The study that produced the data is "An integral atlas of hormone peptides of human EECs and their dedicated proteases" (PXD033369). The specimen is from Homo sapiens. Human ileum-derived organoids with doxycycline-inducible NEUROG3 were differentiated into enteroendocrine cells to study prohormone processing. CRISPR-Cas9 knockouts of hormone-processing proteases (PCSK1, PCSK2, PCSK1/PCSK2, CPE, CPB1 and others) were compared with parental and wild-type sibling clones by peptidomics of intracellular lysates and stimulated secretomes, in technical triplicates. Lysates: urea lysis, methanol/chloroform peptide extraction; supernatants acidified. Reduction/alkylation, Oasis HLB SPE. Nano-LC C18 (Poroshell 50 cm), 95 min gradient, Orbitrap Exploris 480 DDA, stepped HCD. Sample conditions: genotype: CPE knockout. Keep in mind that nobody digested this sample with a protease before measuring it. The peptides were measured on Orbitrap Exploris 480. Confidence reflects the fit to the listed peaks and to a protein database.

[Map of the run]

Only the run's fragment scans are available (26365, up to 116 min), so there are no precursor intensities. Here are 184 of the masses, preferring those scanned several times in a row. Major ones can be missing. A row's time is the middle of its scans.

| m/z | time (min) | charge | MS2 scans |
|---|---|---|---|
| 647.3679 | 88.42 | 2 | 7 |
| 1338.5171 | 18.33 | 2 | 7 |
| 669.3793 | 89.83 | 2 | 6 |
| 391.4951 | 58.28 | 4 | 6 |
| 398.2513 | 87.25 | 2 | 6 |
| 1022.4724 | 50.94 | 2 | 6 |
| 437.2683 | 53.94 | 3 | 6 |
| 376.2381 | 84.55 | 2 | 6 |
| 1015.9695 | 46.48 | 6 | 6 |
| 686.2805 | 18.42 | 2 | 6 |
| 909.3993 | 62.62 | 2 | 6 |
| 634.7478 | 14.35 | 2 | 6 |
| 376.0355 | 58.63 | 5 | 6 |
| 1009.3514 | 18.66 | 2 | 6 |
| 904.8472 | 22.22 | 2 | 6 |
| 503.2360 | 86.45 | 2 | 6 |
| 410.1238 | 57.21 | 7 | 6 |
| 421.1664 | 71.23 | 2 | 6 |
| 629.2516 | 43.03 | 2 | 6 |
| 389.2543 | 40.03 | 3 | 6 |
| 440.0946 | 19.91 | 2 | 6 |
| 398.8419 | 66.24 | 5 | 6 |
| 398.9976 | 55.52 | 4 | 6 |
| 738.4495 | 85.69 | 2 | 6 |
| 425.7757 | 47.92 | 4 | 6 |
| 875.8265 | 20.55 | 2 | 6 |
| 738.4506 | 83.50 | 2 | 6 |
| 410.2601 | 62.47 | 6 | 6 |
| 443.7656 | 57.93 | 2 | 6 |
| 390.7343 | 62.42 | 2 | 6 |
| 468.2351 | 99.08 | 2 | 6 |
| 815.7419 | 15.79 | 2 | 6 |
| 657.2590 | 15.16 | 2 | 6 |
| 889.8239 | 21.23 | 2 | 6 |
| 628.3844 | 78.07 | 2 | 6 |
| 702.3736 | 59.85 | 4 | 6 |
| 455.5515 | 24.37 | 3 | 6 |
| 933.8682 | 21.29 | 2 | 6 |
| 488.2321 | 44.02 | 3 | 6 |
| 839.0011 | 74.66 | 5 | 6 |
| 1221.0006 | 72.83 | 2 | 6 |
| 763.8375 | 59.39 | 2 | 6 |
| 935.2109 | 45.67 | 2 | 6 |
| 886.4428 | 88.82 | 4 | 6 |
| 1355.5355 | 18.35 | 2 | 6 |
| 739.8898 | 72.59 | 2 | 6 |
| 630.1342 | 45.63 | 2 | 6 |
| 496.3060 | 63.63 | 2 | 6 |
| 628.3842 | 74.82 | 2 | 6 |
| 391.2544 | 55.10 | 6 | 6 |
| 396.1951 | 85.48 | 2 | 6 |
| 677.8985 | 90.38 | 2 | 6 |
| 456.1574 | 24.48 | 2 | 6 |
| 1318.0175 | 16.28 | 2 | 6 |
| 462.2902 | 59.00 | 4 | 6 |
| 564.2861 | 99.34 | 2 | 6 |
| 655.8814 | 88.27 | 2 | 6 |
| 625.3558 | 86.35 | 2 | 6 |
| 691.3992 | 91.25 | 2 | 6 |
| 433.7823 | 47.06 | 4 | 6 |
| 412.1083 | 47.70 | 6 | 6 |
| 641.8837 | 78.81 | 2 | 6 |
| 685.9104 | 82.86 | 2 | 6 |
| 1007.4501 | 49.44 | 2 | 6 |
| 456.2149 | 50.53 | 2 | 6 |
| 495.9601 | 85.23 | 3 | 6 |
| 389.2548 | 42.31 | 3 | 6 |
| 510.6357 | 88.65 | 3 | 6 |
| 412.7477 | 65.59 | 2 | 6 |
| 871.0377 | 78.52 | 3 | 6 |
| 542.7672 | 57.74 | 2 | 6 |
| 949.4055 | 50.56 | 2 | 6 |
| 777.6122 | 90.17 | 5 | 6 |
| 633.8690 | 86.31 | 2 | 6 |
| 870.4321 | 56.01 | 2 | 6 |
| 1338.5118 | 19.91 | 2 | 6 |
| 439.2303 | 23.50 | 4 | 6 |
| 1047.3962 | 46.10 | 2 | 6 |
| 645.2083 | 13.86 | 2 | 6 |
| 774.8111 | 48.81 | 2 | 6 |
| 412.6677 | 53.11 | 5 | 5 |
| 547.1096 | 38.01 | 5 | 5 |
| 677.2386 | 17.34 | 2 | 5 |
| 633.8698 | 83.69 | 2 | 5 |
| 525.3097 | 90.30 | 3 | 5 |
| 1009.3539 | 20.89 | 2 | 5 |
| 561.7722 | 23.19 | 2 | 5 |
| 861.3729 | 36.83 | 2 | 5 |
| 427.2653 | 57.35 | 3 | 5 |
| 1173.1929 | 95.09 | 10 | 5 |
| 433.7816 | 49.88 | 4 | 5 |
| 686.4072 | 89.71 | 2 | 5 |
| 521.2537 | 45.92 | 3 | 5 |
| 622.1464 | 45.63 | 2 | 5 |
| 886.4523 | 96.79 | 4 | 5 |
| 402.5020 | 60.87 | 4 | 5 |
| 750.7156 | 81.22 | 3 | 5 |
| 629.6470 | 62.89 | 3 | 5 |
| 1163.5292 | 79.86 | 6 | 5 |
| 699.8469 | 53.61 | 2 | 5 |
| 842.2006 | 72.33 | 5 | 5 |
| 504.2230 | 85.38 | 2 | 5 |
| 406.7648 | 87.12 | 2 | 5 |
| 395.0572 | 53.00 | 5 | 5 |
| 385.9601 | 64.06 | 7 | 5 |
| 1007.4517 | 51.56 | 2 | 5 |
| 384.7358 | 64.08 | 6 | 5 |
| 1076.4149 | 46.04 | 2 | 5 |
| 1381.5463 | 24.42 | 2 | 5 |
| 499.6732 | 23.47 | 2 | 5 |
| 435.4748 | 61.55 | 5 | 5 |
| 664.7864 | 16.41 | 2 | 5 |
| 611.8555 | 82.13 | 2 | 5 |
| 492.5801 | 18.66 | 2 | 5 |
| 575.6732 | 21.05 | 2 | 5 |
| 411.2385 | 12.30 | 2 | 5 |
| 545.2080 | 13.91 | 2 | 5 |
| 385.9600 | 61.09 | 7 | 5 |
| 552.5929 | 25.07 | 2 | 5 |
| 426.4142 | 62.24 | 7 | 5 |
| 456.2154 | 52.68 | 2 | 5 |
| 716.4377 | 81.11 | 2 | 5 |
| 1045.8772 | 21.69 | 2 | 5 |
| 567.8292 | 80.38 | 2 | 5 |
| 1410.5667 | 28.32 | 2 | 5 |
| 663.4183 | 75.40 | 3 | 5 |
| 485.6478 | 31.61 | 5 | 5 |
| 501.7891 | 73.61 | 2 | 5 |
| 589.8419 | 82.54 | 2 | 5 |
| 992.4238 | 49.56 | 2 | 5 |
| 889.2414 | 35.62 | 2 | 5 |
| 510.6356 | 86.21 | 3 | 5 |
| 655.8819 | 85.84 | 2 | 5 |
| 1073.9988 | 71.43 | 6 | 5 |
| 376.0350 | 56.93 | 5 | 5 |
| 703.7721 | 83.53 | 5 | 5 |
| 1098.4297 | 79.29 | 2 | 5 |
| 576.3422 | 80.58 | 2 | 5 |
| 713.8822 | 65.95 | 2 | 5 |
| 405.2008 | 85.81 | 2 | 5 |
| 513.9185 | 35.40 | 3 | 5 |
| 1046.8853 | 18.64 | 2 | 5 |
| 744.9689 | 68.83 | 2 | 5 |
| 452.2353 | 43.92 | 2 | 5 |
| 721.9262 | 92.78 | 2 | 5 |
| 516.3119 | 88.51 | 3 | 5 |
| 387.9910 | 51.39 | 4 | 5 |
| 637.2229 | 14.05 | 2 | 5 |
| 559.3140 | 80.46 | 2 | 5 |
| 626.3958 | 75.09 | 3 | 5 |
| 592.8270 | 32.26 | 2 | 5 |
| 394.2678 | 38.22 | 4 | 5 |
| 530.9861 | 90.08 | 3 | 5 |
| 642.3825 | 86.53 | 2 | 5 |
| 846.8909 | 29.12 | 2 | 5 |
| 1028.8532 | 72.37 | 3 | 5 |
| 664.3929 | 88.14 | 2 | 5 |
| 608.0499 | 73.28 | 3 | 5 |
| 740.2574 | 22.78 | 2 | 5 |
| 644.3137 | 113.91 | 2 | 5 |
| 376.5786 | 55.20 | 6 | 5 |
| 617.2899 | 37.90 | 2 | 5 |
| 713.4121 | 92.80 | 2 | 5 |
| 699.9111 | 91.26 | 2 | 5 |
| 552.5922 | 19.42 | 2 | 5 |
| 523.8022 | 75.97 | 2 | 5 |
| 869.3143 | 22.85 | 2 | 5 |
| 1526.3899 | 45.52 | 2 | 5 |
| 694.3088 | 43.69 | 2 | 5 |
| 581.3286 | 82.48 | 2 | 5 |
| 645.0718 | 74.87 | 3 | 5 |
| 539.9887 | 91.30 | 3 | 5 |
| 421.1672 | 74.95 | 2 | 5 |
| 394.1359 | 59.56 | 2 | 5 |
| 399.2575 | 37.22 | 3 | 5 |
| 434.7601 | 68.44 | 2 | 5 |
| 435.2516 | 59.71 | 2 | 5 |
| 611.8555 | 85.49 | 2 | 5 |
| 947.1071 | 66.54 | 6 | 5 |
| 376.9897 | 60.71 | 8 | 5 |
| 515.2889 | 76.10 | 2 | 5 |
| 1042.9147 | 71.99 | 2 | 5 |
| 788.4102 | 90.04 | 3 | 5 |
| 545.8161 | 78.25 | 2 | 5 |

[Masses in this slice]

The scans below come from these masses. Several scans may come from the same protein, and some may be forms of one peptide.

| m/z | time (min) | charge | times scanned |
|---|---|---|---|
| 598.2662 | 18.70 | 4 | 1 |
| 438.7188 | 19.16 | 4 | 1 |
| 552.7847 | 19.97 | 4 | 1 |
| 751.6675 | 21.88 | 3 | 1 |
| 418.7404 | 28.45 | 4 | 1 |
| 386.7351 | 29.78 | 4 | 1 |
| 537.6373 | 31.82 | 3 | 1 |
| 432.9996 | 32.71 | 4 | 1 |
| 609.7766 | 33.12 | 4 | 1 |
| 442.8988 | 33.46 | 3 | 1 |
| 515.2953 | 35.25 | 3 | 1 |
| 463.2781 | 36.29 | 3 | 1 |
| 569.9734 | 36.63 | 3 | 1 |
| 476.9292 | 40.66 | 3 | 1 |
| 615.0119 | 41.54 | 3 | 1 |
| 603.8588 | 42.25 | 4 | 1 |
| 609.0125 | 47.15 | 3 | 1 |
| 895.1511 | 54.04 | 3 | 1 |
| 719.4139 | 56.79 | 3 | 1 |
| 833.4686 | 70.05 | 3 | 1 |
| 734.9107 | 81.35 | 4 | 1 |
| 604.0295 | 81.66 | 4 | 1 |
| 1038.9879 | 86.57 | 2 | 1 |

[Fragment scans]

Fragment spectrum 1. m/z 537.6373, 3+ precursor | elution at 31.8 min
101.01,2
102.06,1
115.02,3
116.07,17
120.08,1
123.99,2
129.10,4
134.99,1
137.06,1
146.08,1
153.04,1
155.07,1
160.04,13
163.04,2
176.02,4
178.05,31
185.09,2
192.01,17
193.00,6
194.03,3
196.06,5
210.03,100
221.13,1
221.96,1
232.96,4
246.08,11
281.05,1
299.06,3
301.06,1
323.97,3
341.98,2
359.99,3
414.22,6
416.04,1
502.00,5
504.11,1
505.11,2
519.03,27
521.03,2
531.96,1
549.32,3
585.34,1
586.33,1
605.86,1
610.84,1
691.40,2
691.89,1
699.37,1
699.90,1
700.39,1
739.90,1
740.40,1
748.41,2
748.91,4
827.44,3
First choice: GTVKAENGKLVINGNP - very likely, 90%
Protein: Glyceraldehyde-3-phosphate dehydrogenase (GAPDH, P04406)
Fragment ions: Imm-E (102.06) | y1 (116.07) | p-NH3³⁺ (531.96) | b11²⁺ (549.32) | b6 (586.33) | b12²⁺ (605.86) | b14²⁺ (691.40) | b15-NH3²⁺ (739.90) | b15-NH3²⁺+i (740.40) | b15²⁺ (748.41)

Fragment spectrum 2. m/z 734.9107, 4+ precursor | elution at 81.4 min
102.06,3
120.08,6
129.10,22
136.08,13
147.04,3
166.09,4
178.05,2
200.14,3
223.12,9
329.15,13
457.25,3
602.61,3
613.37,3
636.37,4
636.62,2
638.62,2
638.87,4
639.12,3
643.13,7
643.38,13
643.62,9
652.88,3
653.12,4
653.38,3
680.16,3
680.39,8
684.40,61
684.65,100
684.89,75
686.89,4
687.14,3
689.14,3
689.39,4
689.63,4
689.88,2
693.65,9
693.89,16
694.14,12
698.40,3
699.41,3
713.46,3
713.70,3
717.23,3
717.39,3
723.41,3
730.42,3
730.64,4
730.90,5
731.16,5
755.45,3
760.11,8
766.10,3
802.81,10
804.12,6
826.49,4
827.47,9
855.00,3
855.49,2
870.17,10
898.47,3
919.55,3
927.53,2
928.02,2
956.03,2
First choice: GIMRRVLPPGNRRYPNHRHRARIN - long shot, 25%
Fragment ions: Imm-Y (136.08) | y11²⁺ (717.39) | p-H2O⁴⁺ (730.42) | p-NH3⁴⁺ (730.64) | p-NH3⁴⁺+i (730.90) | b7 (826.49)

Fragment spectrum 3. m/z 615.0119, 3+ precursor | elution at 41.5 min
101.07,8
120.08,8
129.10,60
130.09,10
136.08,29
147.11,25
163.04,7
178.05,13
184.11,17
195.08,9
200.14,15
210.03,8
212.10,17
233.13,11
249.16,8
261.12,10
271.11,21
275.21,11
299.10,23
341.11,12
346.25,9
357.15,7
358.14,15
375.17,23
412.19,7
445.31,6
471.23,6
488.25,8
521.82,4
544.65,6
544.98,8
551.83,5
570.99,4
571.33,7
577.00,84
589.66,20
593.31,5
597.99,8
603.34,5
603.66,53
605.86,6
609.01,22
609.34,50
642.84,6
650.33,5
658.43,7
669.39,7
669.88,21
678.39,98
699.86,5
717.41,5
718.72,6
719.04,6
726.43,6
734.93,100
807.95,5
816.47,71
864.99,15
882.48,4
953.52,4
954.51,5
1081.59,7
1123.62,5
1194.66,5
First choice: NPYLQGQRLDNVVAKK - near certain, 99%
Protein: Neuroendocrine protein 7B2 (SCG5, P05408)
Fragment ions: Imm-Q (101.07) | y1-H2O (129.10) | y1-NH3 (130.09) | Imm-Y (136.08) | y1 (147.11) | a2 (184.11) | b2-NH3 (195.08) | internal AK (200.14) | b2 (212.10) | internal PY-CO (233.13) | internal PY (261.12) | y2 (275.21) | y3 (346.25) | b3-H2O (357.15) | b3-NH3 (358.14) | b3 (375.17) | y4 (445.31) | b4-NH3 (471.23) | b4 (488.25) | y9²⁺ (521.82) | y14³⁺ (544.65) | y14³⁺+i (544.98) | y15³⁺ (577.00) | b10²⁺ (593.31) | p-H2O³⁺ (609.01) | p-NH3³⁺ (609.34) | b11²⁺ (650.33) | y6 (658.43) | y12-H2O²⁺ (669.39) | y12-NH3²⁺ (669.88) | y12²⁺ (678.39) | b12²⁺ (699.86) | y13-NH3²⁺ (726.43) | y13²⁺ (734.93) | y14-NH3²⁺ (807.95) | y14²⁺ (816.47) | y15²⁺ (864.99)

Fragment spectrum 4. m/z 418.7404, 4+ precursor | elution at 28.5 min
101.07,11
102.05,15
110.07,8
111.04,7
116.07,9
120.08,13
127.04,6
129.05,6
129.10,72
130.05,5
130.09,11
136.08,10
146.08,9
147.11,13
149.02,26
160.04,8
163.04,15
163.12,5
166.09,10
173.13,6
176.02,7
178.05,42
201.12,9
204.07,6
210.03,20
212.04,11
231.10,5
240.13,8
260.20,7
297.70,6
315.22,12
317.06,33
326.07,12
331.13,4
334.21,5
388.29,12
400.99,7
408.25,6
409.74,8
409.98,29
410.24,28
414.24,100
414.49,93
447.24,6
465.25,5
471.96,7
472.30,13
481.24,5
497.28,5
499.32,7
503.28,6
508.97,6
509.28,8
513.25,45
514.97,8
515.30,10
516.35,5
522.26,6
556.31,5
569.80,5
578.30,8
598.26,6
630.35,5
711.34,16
First choice: EENRSLKADLQKLK - near certain, 99%
Protein: B-cell receptor-associated protein 31 (BCAP31, P51572)
Fragment ions: Imm-Q (101.07) | a1 (102.05) | y1-H2O (129.10) | y1-NH3 (130.09) | y1 (147.11) | internal SL-CO (173.13) | internal SL (201.12) | a2 (231.10) | y2 (260.20) | y5²⁺ (315.22) | y3 (388.29) | y7²⁺ (408.25) | p-H2O⁴⁺ (414.24) | p-NH3⁴⁺ (414.49) | y12³⁺ (471.96) | y8²⁺ (472.30) | y4-NH3 (499.32) | b13³⁺ (509.28) | b9-H2O²⁺ (513.25) | y13³⁺ (514.97) | y13³⁺+i (515.30) | y4 (516.35) | b9²⁺ (522.26) | b10-H2O²⁺ (569.80) | b5-H2O (598.26) | b6-H2O (711.34)

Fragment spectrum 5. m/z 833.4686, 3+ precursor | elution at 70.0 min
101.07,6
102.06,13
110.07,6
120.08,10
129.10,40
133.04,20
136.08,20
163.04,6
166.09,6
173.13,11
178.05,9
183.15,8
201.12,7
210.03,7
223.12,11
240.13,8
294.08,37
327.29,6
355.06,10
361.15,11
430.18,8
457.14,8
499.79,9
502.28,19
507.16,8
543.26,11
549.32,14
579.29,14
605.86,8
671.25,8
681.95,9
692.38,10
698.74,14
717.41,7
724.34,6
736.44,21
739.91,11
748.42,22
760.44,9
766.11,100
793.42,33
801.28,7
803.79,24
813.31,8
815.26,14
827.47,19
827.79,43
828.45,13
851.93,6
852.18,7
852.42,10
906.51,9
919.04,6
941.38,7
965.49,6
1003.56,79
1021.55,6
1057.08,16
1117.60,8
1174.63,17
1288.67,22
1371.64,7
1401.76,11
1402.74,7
Relative to scan 1, this peptide measures about 887.49 Da heavier. Recurring here: scan 1's b11²⁺, b12²⁺ and b15²⁺. Shifted by that mass: that scan's y1 to 1003.56 (y8 here).
First choice: GTVKAENGKLVINGNPITIFQER - near certain, 99%
Protein: Glyceraldehyde-3-phosphate dehydrogenase (GAPDH, P04406)
Fragment ions: Imm-Q (101.07) | Imm-E (102.06) | Imm-F (120.08) | internal TV-CO (173.13) | internal TV (201.12) | b3-H2O (240.13) | b10²⁺ (499.79) | y8²⁺ (502.28) | b11²⁺ (549.32) | y4 (579.29) | b12²⁺ (605.86) | y5 (692.38) | b15-NH3²⁺ (739.91) | b15²⁺ (748.42) | y6 (793.42) | p-H2O³⁺ (827.47) | p-NH3³⁺ (827.79) | y7 (906.51) | y8 (1003.56) | y18²⁺ (1021.55) | y19²⁺ (1057.08) | y9 (1117.60) | y10 (1174.63) | y11 (1288.67) | y12 (1401.76)

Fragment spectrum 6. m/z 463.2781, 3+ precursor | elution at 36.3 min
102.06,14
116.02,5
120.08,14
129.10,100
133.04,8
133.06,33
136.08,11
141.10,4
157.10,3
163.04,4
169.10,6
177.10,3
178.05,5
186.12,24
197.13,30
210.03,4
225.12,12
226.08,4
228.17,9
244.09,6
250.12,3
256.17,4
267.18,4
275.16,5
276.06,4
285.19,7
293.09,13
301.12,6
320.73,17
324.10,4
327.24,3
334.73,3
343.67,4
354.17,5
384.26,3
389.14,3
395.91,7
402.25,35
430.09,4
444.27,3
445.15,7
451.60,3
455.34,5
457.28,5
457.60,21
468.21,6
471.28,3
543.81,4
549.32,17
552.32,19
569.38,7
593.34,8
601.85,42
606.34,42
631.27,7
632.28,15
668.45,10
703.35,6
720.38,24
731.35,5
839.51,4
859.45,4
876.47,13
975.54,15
First choice: GKVKVGVNGFGRIG - near certain, 99%
Protein: Glyceraldehyde-3-phosphate dehydrogenase (GAPDH, P04406)
Fragment ions: Imm-F (120.08) | internal VG-CO (129.10) | internal VG (157.10) | b2-NH3 (169.10) | b2 (186.12) | internal KV (228.17) | internal VGV (256.17) | b3-H2O (267.18) | y5²⁺ (275.16) | b3 (285.19) | internal VKV (327.24) | b7²⁺ (334.73) | internal VKVG (384.26) | y4 (402.25) | internal KVKV (455.34) | p-H2O³⁺ (457.28) | p-NH3³⁺ (457.60) | y11-NH3²⁺ (543.81) | y5 (549.32) | y11²⁺ (552.32) | b6 (569.38) | y12-NH3²⁺ (593.34) | y12²⁺ (601.85) | y6 (606.34) | b7 (668.45) | y7-NH3 (703.35) | y7 (720.38) | b9 (839.51) | y9-NH3 (859.45) | y9 (876.47) | y10 (975.54)

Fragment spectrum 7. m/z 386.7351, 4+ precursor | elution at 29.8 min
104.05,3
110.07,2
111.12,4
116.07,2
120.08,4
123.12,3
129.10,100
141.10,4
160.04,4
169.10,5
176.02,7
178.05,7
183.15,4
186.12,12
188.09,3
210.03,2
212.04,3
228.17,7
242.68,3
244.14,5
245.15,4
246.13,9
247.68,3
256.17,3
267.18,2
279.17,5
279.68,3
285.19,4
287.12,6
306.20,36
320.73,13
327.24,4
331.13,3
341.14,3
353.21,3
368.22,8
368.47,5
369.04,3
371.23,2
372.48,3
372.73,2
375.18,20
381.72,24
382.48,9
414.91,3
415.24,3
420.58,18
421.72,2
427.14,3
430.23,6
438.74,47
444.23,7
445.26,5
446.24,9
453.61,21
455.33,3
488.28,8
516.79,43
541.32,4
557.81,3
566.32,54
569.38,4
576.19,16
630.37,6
Compared with scan 6, the neutral mass is about 156.10 Da heavier. Shared peaks include that scan's b2, b3 and b6. Shifted by that mass, divided by the ion's charge: that scan's y5²⁺ to 353.21 (y6²⁺ here), y11²⁺ to 630.37 (y12²⁺ here).
First choice: GKVKVGVNGFGRIGR - near certain, 99%
Protein: Glyceraldehyde-3-phosphate dehydrogenase (GAPDH, P04406)
Fragment ions: Imm-F (120.08) | b2-NH3 (169.10) | b2 (186.12) | internal KV (228.17) | b5-H2O²⁺ (247.68) | internal VGV (256.17) | b3-H2O (267.18) | y5²⁺ (279.68) | b3 (285.19) | internal VKV (327.24) | y6²⁺ (353.21) | y14⁴⁺ (372.48) | y14⁴⁺+i (372.73) | y7²⁺ (381.72) | p-NH3⁴⁺ (382.48) | y12³⁺ (420.58) | y8-NH3²⁺ (430.23) | y8²⁺ (438.74) | y13³⁺ (453.61) | internal KVKV (455.33) | y9²⁺ (488.28) | y10²⁺ (516.79) | y5-NH3 (541.32) | y11-NH3²⁺ (557.81) | y11²⁺ (566.32) | b6 (569.38) | y12²⁺ (630.37)

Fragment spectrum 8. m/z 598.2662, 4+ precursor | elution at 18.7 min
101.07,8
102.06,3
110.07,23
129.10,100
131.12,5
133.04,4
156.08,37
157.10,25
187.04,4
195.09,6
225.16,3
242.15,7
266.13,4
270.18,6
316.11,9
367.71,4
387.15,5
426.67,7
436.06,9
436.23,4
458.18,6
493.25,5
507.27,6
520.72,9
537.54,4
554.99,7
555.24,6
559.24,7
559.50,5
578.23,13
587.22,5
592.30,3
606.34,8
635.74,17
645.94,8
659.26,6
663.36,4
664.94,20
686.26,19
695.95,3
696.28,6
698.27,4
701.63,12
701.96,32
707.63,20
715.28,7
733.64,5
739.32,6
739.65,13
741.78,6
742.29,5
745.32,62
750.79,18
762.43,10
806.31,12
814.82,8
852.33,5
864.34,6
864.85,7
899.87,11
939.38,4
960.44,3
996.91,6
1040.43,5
First choice: GVLQGHAVQETDDTSHQEAAC(cam)H - near certain, 99%
Protein: Alpha-1-antiproteinase (SERPINA1, P34955, Bos taurus), a common contaminant
Fragment ions: Imm-Q (101.07) | Imm-E (102.06) | Imm-H (110.07) | a2 (129.10) | Imm-C(cam) (133.04) | y1 (156.08) | b2 (157.10) | internal GH (195.09) | internal LQ (242.15) | internal HQ (266.13) | b3 (270.18) | y2 (316.11) | y3 (387.15) | y7²⁺ (426.67) | internal LQGH (436.23) | y4 (458.18) | y9²⁺ (520.72) | y20⁴⁺ (559.24) | y20⁴⁺+i (559.50) | y10²⁺ (578.23) | y5 (587.22) | y11²⁺ (635.74) | y17³⁺ (645.94) | b7 (663.36) | y18³⁺ (664.94) | y12²⁺ (686.26) | y6-NH3 (698.27) | y19³⁺ (707.63) | y6 (715.28) | y13-H2O²⁺ (741.78) | y20³⁺ (745.32) | y13²⁺ (750.79) | b8 (762.43) | y14-NH3²⁺ (806.31) | y14²⁺ (814.82) | y7 (852.33) | y15²⁺ (864.34) | y16²⁺ (899.87) | y8 (939.38) | y18²⁺ (996.91) | y9 (1040.43)

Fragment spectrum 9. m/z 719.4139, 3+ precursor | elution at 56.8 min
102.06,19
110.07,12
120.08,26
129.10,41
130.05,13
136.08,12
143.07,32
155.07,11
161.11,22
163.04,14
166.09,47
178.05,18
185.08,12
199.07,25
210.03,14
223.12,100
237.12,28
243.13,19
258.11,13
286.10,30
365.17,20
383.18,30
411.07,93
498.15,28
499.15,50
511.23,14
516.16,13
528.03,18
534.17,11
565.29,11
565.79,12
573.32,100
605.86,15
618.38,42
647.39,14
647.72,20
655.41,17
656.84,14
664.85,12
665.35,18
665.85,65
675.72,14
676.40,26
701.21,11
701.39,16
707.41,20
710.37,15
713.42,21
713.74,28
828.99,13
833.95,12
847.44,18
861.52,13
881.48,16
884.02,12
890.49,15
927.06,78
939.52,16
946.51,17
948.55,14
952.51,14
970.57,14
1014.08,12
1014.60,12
First choice: (ac)-SSSPVNVKKLKVSELKEEL - very likely, 90%
Protein: Heterogeneous nuclear ribonucleoprotein U (HNRNPU, Q00839)
Fragment ions: a1 (102.06) | b1 (130.05) | b2-H2O (199.07) | y2-H2O (243.13) | b3-H2O (286.10) | b11²⁺ (605.86) | y16³⁺ (618.38) | b12²⁺ (655.41) | y18³⁺ (676.40) | p-H2O³⁺ (713.42) | p-NH3³⁺ (713.74) | y14²⁺ (828.99) | y7 (847.44) | b16²⁺ (884.02) | y16²⁺ (927.06) | y8 (946.51) | b17²⁺ (948.55) | b9-NH3 (952.51) | y17²⁺ (970.57) | y18²⁺ (1014.08)

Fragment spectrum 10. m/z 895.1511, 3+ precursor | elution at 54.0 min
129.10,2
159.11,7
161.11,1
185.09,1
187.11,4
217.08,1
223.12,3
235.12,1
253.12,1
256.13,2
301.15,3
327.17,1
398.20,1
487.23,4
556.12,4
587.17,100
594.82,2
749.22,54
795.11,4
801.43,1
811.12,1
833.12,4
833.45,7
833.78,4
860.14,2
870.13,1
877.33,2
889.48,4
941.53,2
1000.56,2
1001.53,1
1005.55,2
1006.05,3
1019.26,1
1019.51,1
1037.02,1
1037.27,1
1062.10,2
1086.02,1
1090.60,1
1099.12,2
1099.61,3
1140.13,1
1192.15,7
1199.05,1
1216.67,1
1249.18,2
First choice: SVNPYLQGQRLDNVVAKKSVPHFS - near certain, 99%
Protein: Neuroendocrine protein 7B2 (SCG5, P05408)
Fragment ions: a2 (159.11) | b2 (187.11) | y2 (253.12) | b3 (301.15) | b4 (398.20) | y4 (487.23) | y21³⁺ (795.11) | y7 (801.43) | b15-H2O²⁺ (833.45) | p-NH3³⁺ (889.48) | y17²⁺ (941.53) | y9 (1000.56) | y18²⁺ (1005.55) | b18²⁺ (1006.05) | y19²⁺ (1062.10) | b20-NH3²⁺ (1090.60) | b20²⁺ (1099.12) | y10 (1099.61) | y21²⁺ (1192.15) | y22²⁺ (1249.18)

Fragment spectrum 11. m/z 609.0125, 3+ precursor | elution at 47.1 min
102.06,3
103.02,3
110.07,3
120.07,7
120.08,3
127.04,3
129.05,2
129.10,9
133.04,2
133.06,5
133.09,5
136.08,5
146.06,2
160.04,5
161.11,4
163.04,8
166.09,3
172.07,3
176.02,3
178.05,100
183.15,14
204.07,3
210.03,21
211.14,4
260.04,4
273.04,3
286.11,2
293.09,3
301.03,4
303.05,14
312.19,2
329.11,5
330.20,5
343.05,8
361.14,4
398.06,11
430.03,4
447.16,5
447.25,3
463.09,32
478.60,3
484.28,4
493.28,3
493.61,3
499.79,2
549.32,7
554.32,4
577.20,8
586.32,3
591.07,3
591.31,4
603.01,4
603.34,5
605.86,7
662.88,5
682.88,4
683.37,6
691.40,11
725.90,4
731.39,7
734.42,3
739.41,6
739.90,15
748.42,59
Compared with scan 1, this peptide measures about 214.13 Da heavier. The peaks in common include that scan's b6, b11²⁺, b12²⁺, b14²⁺ and b15²⁺. Shifted by that mass: that scan's y1 to 330.20 (y3 here).
First choice: GTVKAENGKLVINGNPIT - very likely, 90%
Protein: Glyceraldehyde-3-phosphate dehydrogenase (GAPDH, P04406)
Fragment ions: y1-H2O (102.06) | y1 (120.07) | internal NGN (286.11) | y3-H2O (312.19) | y3 (330.20) | b10²⁺ (499.79) | b11²⁺ (549.32) | b6 (586.32) | p-H2O³⁺ (603.01) | p-NH3³⁺ (603.34) | b12²⁺ (605.86) | b13²⁺ (662.88) | b14-NH3²⁺ (682.88) | b14²⁺ (691.40) | b15-H2O²⁺ (739.41) | b15-NH3²⁺ (739.90) | b15²⁺ (748.42)

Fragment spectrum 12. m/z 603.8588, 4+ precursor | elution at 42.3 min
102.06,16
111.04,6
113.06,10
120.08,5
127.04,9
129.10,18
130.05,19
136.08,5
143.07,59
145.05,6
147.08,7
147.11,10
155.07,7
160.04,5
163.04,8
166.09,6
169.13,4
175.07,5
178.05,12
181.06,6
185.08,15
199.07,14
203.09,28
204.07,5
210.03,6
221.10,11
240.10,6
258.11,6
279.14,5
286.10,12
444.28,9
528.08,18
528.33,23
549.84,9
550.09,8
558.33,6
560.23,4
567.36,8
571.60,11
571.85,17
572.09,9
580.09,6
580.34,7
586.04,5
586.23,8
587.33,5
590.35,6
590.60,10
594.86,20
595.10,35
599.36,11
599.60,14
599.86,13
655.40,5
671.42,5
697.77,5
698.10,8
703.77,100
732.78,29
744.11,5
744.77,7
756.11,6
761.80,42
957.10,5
Against scan 9, the neutral mass is about 256.19 Da heavier. Recurring here: scan 9's b1 and b12²⁺. Moved by the same mass, divided by the ion's charge: scan 9's y14²⁺ to 957.10 (y16²⁺ here), y16³⁺ to 703.77 (y18³⁺ here), y18³⁺ to 761.80 (y20³⁺ here).
First choice: (ac)-SSSPVNVKKLKVSELKEELKK - very likely, 90%
Protein: Heterogeneous nuclear ribonucleoprotein U (HNRNPU, Q00839)
Fragment ions: a1 (102.06) | y1-H2O (129.10) | b1 (130.05) | y1 (147.11) | b2-H2O (199.07) | b3-H2O (286.10) | y7²⁺ (444.28) | y18⁴⁺ (528.08) | y18⁴⁺+i (528.33) | y19⁴⁺ (549.84) | y19⁴⁺+i (550.09) | y20⁴⁺ (571.60) | y20⁴⁺+i (571.85) | p-H2O⁴⁺ (599.36) | p-NH3⁴⁺ (599.60) | p-NH3⁴⁺+i (599.86) | b12²⁺ (655.40) | y17³⁺ (671.42) | y18³⁺ (703.77) | y19³⁺ (732.78) | b20³⁺ (756.11) | y20³⁺ (761.80) | y16²⁺ (957.10)

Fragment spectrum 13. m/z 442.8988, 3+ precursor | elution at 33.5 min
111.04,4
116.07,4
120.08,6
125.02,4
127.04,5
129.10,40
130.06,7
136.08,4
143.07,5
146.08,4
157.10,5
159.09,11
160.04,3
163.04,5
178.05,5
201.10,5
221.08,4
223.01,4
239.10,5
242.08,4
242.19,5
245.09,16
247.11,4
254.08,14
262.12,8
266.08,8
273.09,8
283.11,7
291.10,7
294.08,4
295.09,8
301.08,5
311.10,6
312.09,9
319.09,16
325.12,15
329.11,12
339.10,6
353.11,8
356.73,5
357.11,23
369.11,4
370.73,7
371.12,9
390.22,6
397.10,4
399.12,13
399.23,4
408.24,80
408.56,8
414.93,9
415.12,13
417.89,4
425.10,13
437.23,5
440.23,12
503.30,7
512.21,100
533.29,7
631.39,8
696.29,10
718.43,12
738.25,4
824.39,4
First choice: (pyro)-QERDPSKIKWG - near certain, 99%
Protein: Glyceraldehyde-3-phosphate dehydrogenase (GAPDH, P04406)
Fragment ions: Imm-W (159.09) | y2 (262.12) | y3 (390.22) | y7-H2O²⁺ (399.23) | y7²⁺ (408.24) | p-NH3³⁺ (437.23) | y4 (503.30) | b4 (512.21) | b9²⁺ (533.29) | y5 (631.39) | b6 (696.29) | y6 (718.43) | b7 (824.39)

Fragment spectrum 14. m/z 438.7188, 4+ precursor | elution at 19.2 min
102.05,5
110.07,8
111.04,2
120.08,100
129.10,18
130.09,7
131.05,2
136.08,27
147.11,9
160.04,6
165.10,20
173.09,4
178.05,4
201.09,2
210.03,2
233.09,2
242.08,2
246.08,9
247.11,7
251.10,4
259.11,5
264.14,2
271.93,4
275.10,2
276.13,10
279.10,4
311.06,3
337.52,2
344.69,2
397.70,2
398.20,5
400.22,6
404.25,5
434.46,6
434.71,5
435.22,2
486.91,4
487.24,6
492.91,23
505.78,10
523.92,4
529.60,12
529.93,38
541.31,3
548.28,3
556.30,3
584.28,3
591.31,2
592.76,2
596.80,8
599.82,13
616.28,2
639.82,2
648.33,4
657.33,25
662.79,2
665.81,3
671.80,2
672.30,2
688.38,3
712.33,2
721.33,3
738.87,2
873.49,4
First choice: FQYDSTHGKFHGTVK - near certain, 99%
Protein: Glyceraldehyde-3-phosphate dehydrogenase (GAPDH, P04406)
Fragment ions: Imm-H (110.07) | Imm-F (120.08) | y1-H2O (129.10) | y1-NH3 (130.09) | Imm-Y (136.08) | y1 (147.11) | internal YD-CO (251.10) | b2-NH3 (259.11) | b2 (276.13) | internal YD (279.10) | y9³⁺ (337.52) | y6²⁺ (344.69) | y11³⁺ (400.22) | y4 (404.25) | p-NH3⁴⁺ (434.46) | p-NH3⁴⁺+i (434.71) | y13³⁺ (492.91) | y9²⁺ (505.78) | y5 (541.31) | y10²⁺ (556.30) | y11-NH3²⁺ (591.31) | y11²⁺ (599.82) | y12-H2O²⁺ (648.33) | y12²⁺ (657.33) | y6 (688.38) | y13²⁺ (738.87) | y8 (873.49)

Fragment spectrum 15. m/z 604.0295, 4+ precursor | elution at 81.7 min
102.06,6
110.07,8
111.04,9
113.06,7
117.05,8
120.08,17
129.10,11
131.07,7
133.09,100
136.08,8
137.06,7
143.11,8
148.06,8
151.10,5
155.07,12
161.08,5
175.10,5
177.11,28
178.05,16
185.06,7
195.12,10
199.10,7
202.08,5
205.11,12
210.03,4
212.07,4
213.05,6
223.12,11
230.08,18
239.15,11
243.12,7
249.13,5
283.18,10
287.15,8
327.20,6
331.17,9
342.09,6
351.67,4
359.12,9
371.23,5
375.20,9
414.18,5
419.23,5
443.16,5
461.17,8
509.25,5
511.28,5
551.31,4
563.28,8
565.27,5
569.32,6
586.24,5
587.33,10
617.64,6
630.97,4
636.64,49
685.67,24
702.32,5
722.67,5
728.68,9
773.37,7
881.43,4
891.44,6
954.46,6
First choice: DNEFGYSNRVVDLMAHMASKE - near certain, 99%
Protein: Glyceraldehyde-3-phosphate dehydrogenase (GAPDH, P04406)
Fragment ions: Imm-E (102.06) | Imm-H (110.07) | Imm-F (120.08) | Imm-Y (136.08) | y1 (148.06) | a2 (202.08) | b2-H2O (212.07) | b2-NH3 (213.05) | b2 (230.08) | b3-NH3 (342.09) | y6²⁺ (351.67) | b3 (359.12) | y9²⁺ (509.25) | y15³⁺ (563.28) | y5 (565.27) | y16³⁺ (617.64) | y17³⁺ (636.64) | y18³⁺ (685.67) | y6 (702.32) | y19³⁺ (728.68) | y7 (773.37) | y17²⁺ (954.46)

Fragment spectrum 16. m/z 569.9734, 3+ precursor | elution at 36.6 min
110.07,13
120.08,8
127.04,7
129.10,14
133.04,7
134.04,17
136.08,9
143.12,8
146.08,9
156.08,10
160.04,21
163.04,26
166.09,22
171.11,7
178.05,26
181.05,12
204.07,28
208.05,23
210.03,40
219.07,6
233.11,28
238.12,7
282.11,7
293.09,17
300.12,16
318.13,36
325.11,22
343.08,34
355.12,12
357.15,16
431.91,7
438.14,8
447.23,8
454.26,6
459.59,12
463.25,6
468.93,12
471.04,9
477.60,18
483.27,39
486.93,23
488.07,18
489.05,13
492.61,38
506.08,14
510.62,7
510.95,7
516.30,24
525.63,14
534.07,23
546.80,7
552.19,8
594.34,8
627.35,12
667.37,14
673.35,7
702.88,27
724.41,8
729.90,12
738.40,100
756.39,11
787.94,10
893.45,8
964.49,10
First choice: DRLLEEHAKLQAAVD - near certain, 99%
Protein: B-cell receptor-associated protein 31 (BCAP31, P51572)
Fragment ions: Imm-H (110.07) | y1 (134.04) | y2 (233.11) | b7²⁺ (447.23) | b9²⁺ (546.80) | b10-H2O²⁺ (594.34) | b5 (627.35) | b11²⁺ (667.37) | b12²⁺ (702.88) | b13-NH3²⁺ (729.90) | b13²⁺ (738.40) | b6 (756.39) | b14²⁺ (787.94) | b7 (893.45) | b8 (964.49)

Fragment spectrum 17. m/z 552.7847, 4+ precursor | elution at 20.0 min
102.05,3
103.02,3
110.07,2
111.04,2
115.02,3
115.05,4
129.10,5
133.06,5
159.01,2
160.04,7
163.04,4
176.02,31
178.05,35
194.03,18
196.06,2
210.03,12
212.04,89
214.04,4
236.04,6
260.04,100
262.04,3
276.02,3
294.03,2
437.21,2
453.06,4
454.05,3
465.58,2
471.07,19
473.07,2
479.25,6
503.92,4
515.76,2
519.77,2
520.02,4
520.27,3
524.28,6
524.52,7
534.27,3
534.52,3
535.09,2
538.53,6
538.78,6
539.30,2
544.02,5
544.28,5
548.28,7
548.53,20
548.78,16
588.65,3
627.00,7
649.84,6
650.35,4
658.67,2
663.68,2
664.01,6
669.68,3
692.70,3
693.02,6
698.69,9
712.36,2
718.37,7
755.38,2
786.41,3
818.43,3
First choice: GGSQDKSLHNRELSAERPLN - near certain, 99%
Protein: Secretogranin-3 (SCG3, Q8WXD2)
Fragment ions: Imm-E (102.05) | Imm-H (110.07) | b2 (115.05) | y1 (133.06) | b12³⁺ (437.21) | y12³⁺ (479.25) | b14³⁺ (503.92) | y18⁴⁺ (524.28) | y18⁴⁺+i (524.52) | y19⁴⁺ (538.53) | y19⁴⁺+i (538.78) | p-H2O⁴⁺ (548.28) | p-NH3⁴⁺ (548.53) | p-NH3⁴⁺+i (548.78) | y15³⁺ (588.65) | y16³⁺ (627.00) | y11²⁺ (649.84) | y17³⁺ (669.68) | b19³⁺ (692.70) | y18³⁺ (698.69) | y12²⁺ (718.37) | b14²⁺ (755.38) | y7 (786.41) | y14²⁺ (818.43)

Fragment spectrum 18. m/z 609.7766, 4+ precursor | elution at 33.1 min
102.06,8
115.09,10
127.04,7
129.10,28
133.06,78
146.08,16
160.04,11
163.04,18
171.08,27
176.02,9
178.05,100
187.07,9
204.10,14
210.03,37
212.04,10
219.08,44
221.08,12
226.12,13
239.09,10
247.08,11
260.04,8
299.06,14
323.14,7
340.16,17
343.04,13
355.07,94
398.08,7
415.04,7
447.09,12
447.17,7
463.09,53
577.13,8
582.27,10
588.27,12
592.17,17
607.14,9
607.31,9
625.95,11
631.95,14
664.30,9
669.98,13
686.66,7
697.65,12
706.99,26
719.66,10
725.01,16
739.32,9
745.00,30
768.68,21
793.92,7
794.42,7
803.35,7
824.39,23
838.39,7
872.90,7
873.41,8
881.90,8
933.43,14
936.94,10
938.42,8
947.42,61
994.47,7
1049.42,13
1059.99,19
First choice: DMSSDLERDHRPHVSMPQNAN - very likely, 90%
Protein: Calcitonin (CALCA, P01258)
Fragment ions: Imm-E (102.06) | y1 (133.06) | y2-NH3 (187.07) | y2 (204.10) | a2 (219.08) | b2 (247.08) | internal PQN (340.16) | b15³⁺ (588.27) | b16³⁺ (631.95) | b17³⁺ (664.30) | b18³⁺ (706.99) | b19³⁺ (745.00) | b20³⁺ (768.68) | b14²⁺ (838.39) | b15-H2O²⁺ (872.90) | b15-H2O²⁺+i (873.41) | b15²⁺ (881.90) | b16-H2O²⁺ (938.42) | b16²⁺ (947.42) | b9 (1049.42) | b18²⁺ (1059.99)

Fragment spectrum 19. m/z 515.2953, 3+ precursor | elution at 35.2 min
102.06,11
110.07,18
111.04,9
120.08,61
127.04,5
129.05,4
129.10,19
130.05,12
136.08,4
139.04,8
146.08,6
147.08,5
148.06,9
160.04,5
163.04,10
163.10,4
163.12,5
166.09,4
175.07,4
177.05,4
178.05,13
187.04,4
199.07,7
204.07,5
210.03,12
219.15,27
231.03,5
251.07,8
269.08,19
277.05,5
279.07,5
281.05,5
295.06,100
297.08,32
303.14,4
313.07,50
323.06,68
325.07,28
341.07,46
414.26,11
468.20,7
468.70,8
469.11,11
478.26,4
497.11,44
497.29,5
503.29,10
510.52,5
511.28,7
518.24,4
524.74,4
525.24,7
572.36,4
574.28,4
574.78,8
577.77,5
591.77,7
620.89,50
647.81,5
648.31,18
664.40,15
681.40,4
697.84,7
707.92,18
Against scan 9, the neutral mass is about 612.36 Da lighter. The peaks in common include that scan's b1. Shifted by that mass, divided by the ion's charge: that scan's y16²⁺ to 620.89 (y11²⁺ here), y16³⁺ to 414.26 (y11³⁺ here), y17²⁺ to 664.40 (y12²⁺ here), y18²⁺ to 707.92 (y13²⁺ here).
First choice: (ac)-SSSPVNVKKLKVSE - very likely, 90%
Protein: Heterogeneous nuclear ribonucleoprotein U (HNRNPU, Q00839)
Fragment ions: a1 (102.06) | b1 (130.05) | y1 (148.06) | b2-H2O (199.07) | y11³⁺ (414.26) | y10²⁺ (572.36) | y11²⁺ (620.89) | y12²⁺ (664.40) | y13²⁺ (707.92)

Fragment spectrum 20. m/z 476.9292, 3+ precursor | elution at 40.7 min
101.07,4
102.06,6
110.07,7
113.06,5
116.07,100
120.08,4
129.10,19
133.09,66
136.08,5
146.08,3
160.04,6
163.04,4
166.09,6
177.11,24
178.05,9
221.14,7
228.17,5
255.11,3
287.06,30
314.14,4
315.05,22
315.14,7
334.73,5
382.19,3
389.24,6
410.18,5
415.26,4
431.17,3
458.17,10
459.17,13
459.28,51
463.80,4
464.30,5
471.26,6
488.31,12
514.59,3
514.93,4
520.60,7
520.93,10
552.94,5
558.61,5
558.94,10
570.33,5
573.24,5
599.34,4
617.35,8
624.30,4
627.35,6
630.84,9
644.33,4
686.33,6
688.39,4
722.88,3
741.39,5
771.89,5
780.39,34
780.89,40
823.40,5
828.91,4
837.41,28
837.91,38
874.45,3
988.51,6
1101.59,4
First choice: GGKLDVGNAEVKLE - very likely, 90%
Protein: B-cell receptor-associated protein 31 (BCAP31, P51572)
Fragment ions: Imm-E (102.06) | y3 (389.24) | b5 (471.26) | y4 (488.31) | b6 (570.33) | y5-H2O (599.34) | y5 (617.35) | b7 (627.35) | y6 (688.39) | b8 (741.39)

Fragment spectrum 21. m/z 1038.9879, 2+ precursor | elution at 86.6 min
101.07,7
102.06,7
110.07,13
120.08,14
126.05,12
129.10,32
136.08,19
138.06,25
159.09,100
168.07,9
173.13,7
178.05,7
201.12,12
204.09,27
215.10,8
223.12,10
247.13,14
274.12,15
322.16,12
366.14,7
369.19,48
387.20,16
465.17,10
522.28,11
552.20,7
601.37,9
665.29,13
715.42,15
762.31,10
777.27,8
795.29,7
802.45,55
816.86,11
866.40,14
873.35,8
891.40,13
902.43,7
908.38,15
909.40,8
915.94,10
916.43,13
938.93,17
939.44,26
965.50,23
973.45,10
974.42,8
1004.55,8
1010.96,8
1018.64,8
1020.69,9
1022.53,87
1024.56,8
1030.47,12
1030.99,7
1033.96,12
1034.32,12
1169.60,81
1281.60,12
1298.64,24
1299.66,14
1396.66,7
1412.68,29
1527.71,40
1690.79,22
First choice: ISWYDNEFGYSNRVVDL - near certain, 99%
Protein: Glyceraldehyde-3-phosphate dehydrogenase (GAPDH, P04406)
Fragment ions: Imm-E (102.06) | Imm-F (120.08) | Imm-Y (136.08) | Imm-W (159.09) | a2 (173.13) | b2 (201.12) | internal VD (215.10) | y2 (247.13) | internal SW (274.12) | b3-H2O (369.19) | b3 (387.20) | y5 (601.37) | b5 (665.29) | y6 (715.42) | b6-NH3 (762.31) | y7 (802.45) | b13²⁺ (816.86) | b14²⁺ (866.40) | b7 (908.38) | b15²⁺ (915.94) | b15²⁺+i (916.43) | y15²⁺ (938.93) | y15²⁺+i (939.44) | y8 (965.50) | b16²⁺ (973.45) | y9 (1022.53) | p-NH3²⁺ (1030.47) | y10 (1169.60) | y11-NH3 (1281.60) | y11 (1298.64) | y12 (1412.68) | y13 (1527.71) | y14 (1690.79)

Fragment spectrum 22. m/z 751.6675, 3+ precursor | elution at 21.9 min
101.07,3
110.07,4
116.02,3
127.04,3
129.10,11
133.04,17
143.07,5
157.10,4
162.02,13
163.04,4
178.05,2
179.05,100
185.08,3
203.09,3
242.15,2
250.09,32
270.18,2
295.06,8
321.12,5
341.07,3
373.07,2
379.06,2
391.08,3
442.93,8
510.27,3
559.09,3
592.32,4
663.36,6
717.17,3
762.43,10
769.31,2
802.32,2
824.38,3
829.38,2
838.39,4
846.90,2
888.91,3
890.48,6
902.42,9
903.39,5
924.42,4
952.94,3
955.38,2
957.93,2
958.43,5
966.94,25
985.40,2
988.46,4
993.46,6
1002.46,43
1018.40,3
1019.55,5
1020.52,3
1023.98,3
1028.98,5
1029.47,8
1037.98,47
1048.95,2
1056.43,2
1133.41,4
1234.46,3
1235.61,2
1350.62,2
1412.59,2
Against scan 8, this peptide measures about 137.06 Da lighter. The peaks in common include scan 8's b2, b3, b7 and b8. Shifted by that mass: that scan's y2 to 179.05 (y1 here), y3 to 250.09 (y2 here), y4 to 321.12 (y3 here), y8 to 802.32 (y7 here).
First choice: GVLQGHAVQETDDTSHQEAAC(cam) - near certain, 99%
Protein: Alpha-1-antiproteinase (SERPINA1, P34955, Bos taurus), a common contaminant
Fragment ions: Imm-Q (101.07) | Imm-H (110.07) | a2 (129.10) | Imm-C(cam) (133.04) | b2 (157.10) | y1 (179.05) | internal LQ (242.15) | y2 (250.09) | b3 (270.18) | y3 (321.12) | b10²⁺ (510.27) | b6 (592.32) | b7 (663.36) | b8 (762.43) | y7 (802.32) | b16-H2O²⁺ (829.38) | b16²⁺ (838.39) | b9 (890.48) | b17²⁺ (902.42) | b18-H2O²⁺ (957.93) | b18-NH3²⁺ (958.43) | b18²⁺ (966.94) | b19-H2O²⁺ (993.46) | b19²⁺ (1002.46) | y9 (1018.40) | b20-H2O²⁺ (1028.98) | b20-NH3²⁺ (1029.47) | b20²⁺ (1037.98) | y19²⁺ (1048.95) | y10 (1133.41) | y11 (1234.46) | b12 (1235.61) | b13 (1350.62)

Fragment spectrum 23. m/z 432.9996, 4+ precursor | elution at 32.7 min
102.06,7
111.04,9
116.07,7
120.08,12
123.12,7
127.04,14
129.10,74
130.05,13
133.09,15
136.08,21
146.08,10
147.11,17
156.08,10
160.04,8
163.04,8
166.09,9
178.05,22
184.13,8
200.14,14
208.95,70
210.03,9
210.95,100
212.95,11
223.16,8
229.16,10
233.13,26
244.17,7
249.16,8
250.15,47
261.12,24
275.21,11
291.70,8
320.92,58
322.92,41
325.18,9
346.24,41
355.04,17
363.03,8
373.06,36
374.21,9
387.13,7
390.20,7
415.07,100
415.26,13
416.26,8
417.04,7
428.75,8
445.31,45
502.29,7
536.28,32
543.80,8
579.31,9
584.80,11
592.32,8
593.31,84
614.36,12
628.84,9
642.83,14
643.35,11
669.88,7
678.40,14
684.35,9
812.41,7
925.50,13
Relative to scan 3, the neutral mass is about 114.04 Da lighter. Recurring here: scan 3's y1, y2, y3, y4 and y12²⁺. Shifted by that mass, divided by the ion's charge: that scan's b3 to 261.12 (b2 here), b4 to 374.21 (b3 here), b10²⁺ to 536.28 (b9²⁺ here), b11²⁺ to 593.31 (b10²⁺ here), b12²⁺ to 642.83 (b11²⁺ here).
First choice: PYLQGQRLDNVVAKK - near certain, 99%
Protein: Neuroendocrine protein 7B2 (SCG5, P05408)
Fragment ions: y1-H2O (129.10) | Imm-Y (136.08) | y1 (147.11) | y4²⁺ (223.16) | a2 (233.13) | b2 (261.12) | y2 (275.21) | y3 (346.24) | b3 (374.21) | p-NH3⁴⁺ (428.75) | y4 (445.31) | b9²⁺ (536.28) | b10-NH3²⁺ (584.80) | b10²⁺ (593.31) | y11²⁺ (614.36) | b11²⁺ (642.83) | y12-NH3²⁺ (669.88) | y12²⁺ (678.40)

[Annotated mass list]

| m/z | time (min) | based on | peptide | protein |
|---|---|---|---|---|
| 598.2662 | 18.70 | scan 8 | GVLQGHAVQETDDTSHQEAAC(cam)H | SERPINA1 of Bos taurus, a contaminant |
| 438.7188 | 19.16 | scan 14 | FQYDSTHGKFHGTVK | GAPDH |
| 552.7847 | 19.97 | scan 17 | GGSQDKSLHNRELSAERPLN | SCG3 |
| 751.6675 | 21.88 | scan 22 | GVLQGHAVQETDDTSHQEAAC(cam) | SERPINA1 of Bos taurus, a contaminant |
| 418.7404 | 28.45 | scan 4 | EENRSLKADLQKLK | BCAP31 |
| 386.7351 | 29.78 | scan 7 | GKVKVGVNGFGRIGR | GAPDH |
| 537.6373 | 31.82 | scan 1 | GTVKAENGKLVINGNP | GAPDH |
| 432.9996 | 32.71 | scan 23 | PYLQGQRLDNVVAKK | SCG5 |
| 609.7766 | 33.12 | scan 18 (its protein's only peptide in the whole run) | DMSSDLERDHRPHVSMPQNAN | CALCA (rests on one peptide) |
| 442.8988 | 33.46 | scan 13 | (pyro)-QERDPSKIKWG | GAPDH |
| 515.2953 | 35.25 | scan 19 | (ac)-SSSPVNVKKLKVSE | HNRNPU |
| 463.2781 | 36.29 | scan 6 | GKVKVGVNGFGRIG | GAPDH |
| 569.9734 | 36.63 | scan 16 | DRLLEEHAKLQAAVD | BCAP31 |
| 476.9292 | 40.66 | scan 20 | GGKLDVGNAEVKLE | BCAP31 |
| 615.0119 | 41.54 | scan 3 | NPYLQGQRLDNVVAKK | SCG5 |
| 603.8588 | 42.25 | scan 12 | (ac)-SSSPVNVKKLKVSELKEELKK | HNRNPU |
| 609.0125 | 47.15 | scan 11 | GTVKAENGKLVINGNPIT | GAPDH |
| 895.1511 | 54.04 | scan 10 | SVNPYLQGQRLDNVVAKKSVPHFS | SCG5 |
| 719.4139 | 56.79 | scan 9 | (ac)-SSSPVNVKKLKVSELKEEL | HNRNPU |
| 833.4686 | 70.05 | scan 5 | GTVKAENGKLVINGNPITIFQER | GAPDH |
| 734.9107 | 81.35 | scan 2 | GIMRRVLPPGNRRYPNHRHRARIN (only a guess) | - |
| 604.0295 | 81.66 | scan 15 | DNEFGYSNRVVDLMAHMASKE | GAPDH |
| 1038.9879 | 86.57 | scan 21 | ISWYDNEFGYSNRVVDL | GAPDH |

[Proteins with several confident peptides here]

- Scans 1, 5, 6, 7, 11, 13, 14, 15 and 21: 9 peptides of Glyceraldehyde-3-phosphate dehydrogenase (GAPDH, P04406). These scans cover residues 2-16, 47-88 and 311-335 of its 335 residues.
- Scans 3, 10 and 23: 3 peptides of Neuroendocrine protein 7B2 (SCG5, P05408). These scans cover residues 182-205 of its 212 residues.
- Scans 4, 16 and 20: 3 peptides of B-cell receptor-associated protein 31 (BCAP31, P51572). These scans cover residues 165-192 and 224-238 of its 246 residues.
- Scans 8 and 22: 2 peptides of Alpha-1-antiproteinase (SERPINA1, P34955, Bos taurus), a common contaminant. These scans cover residues 25-46 of its 416 residues.
- Scans 9, 12 and 19: 3 peptides of Heterogeneous nuclear ribonucleoprotein U (HNRNPU, Q00839). These scans cover residues 2-22 of its 825 residues.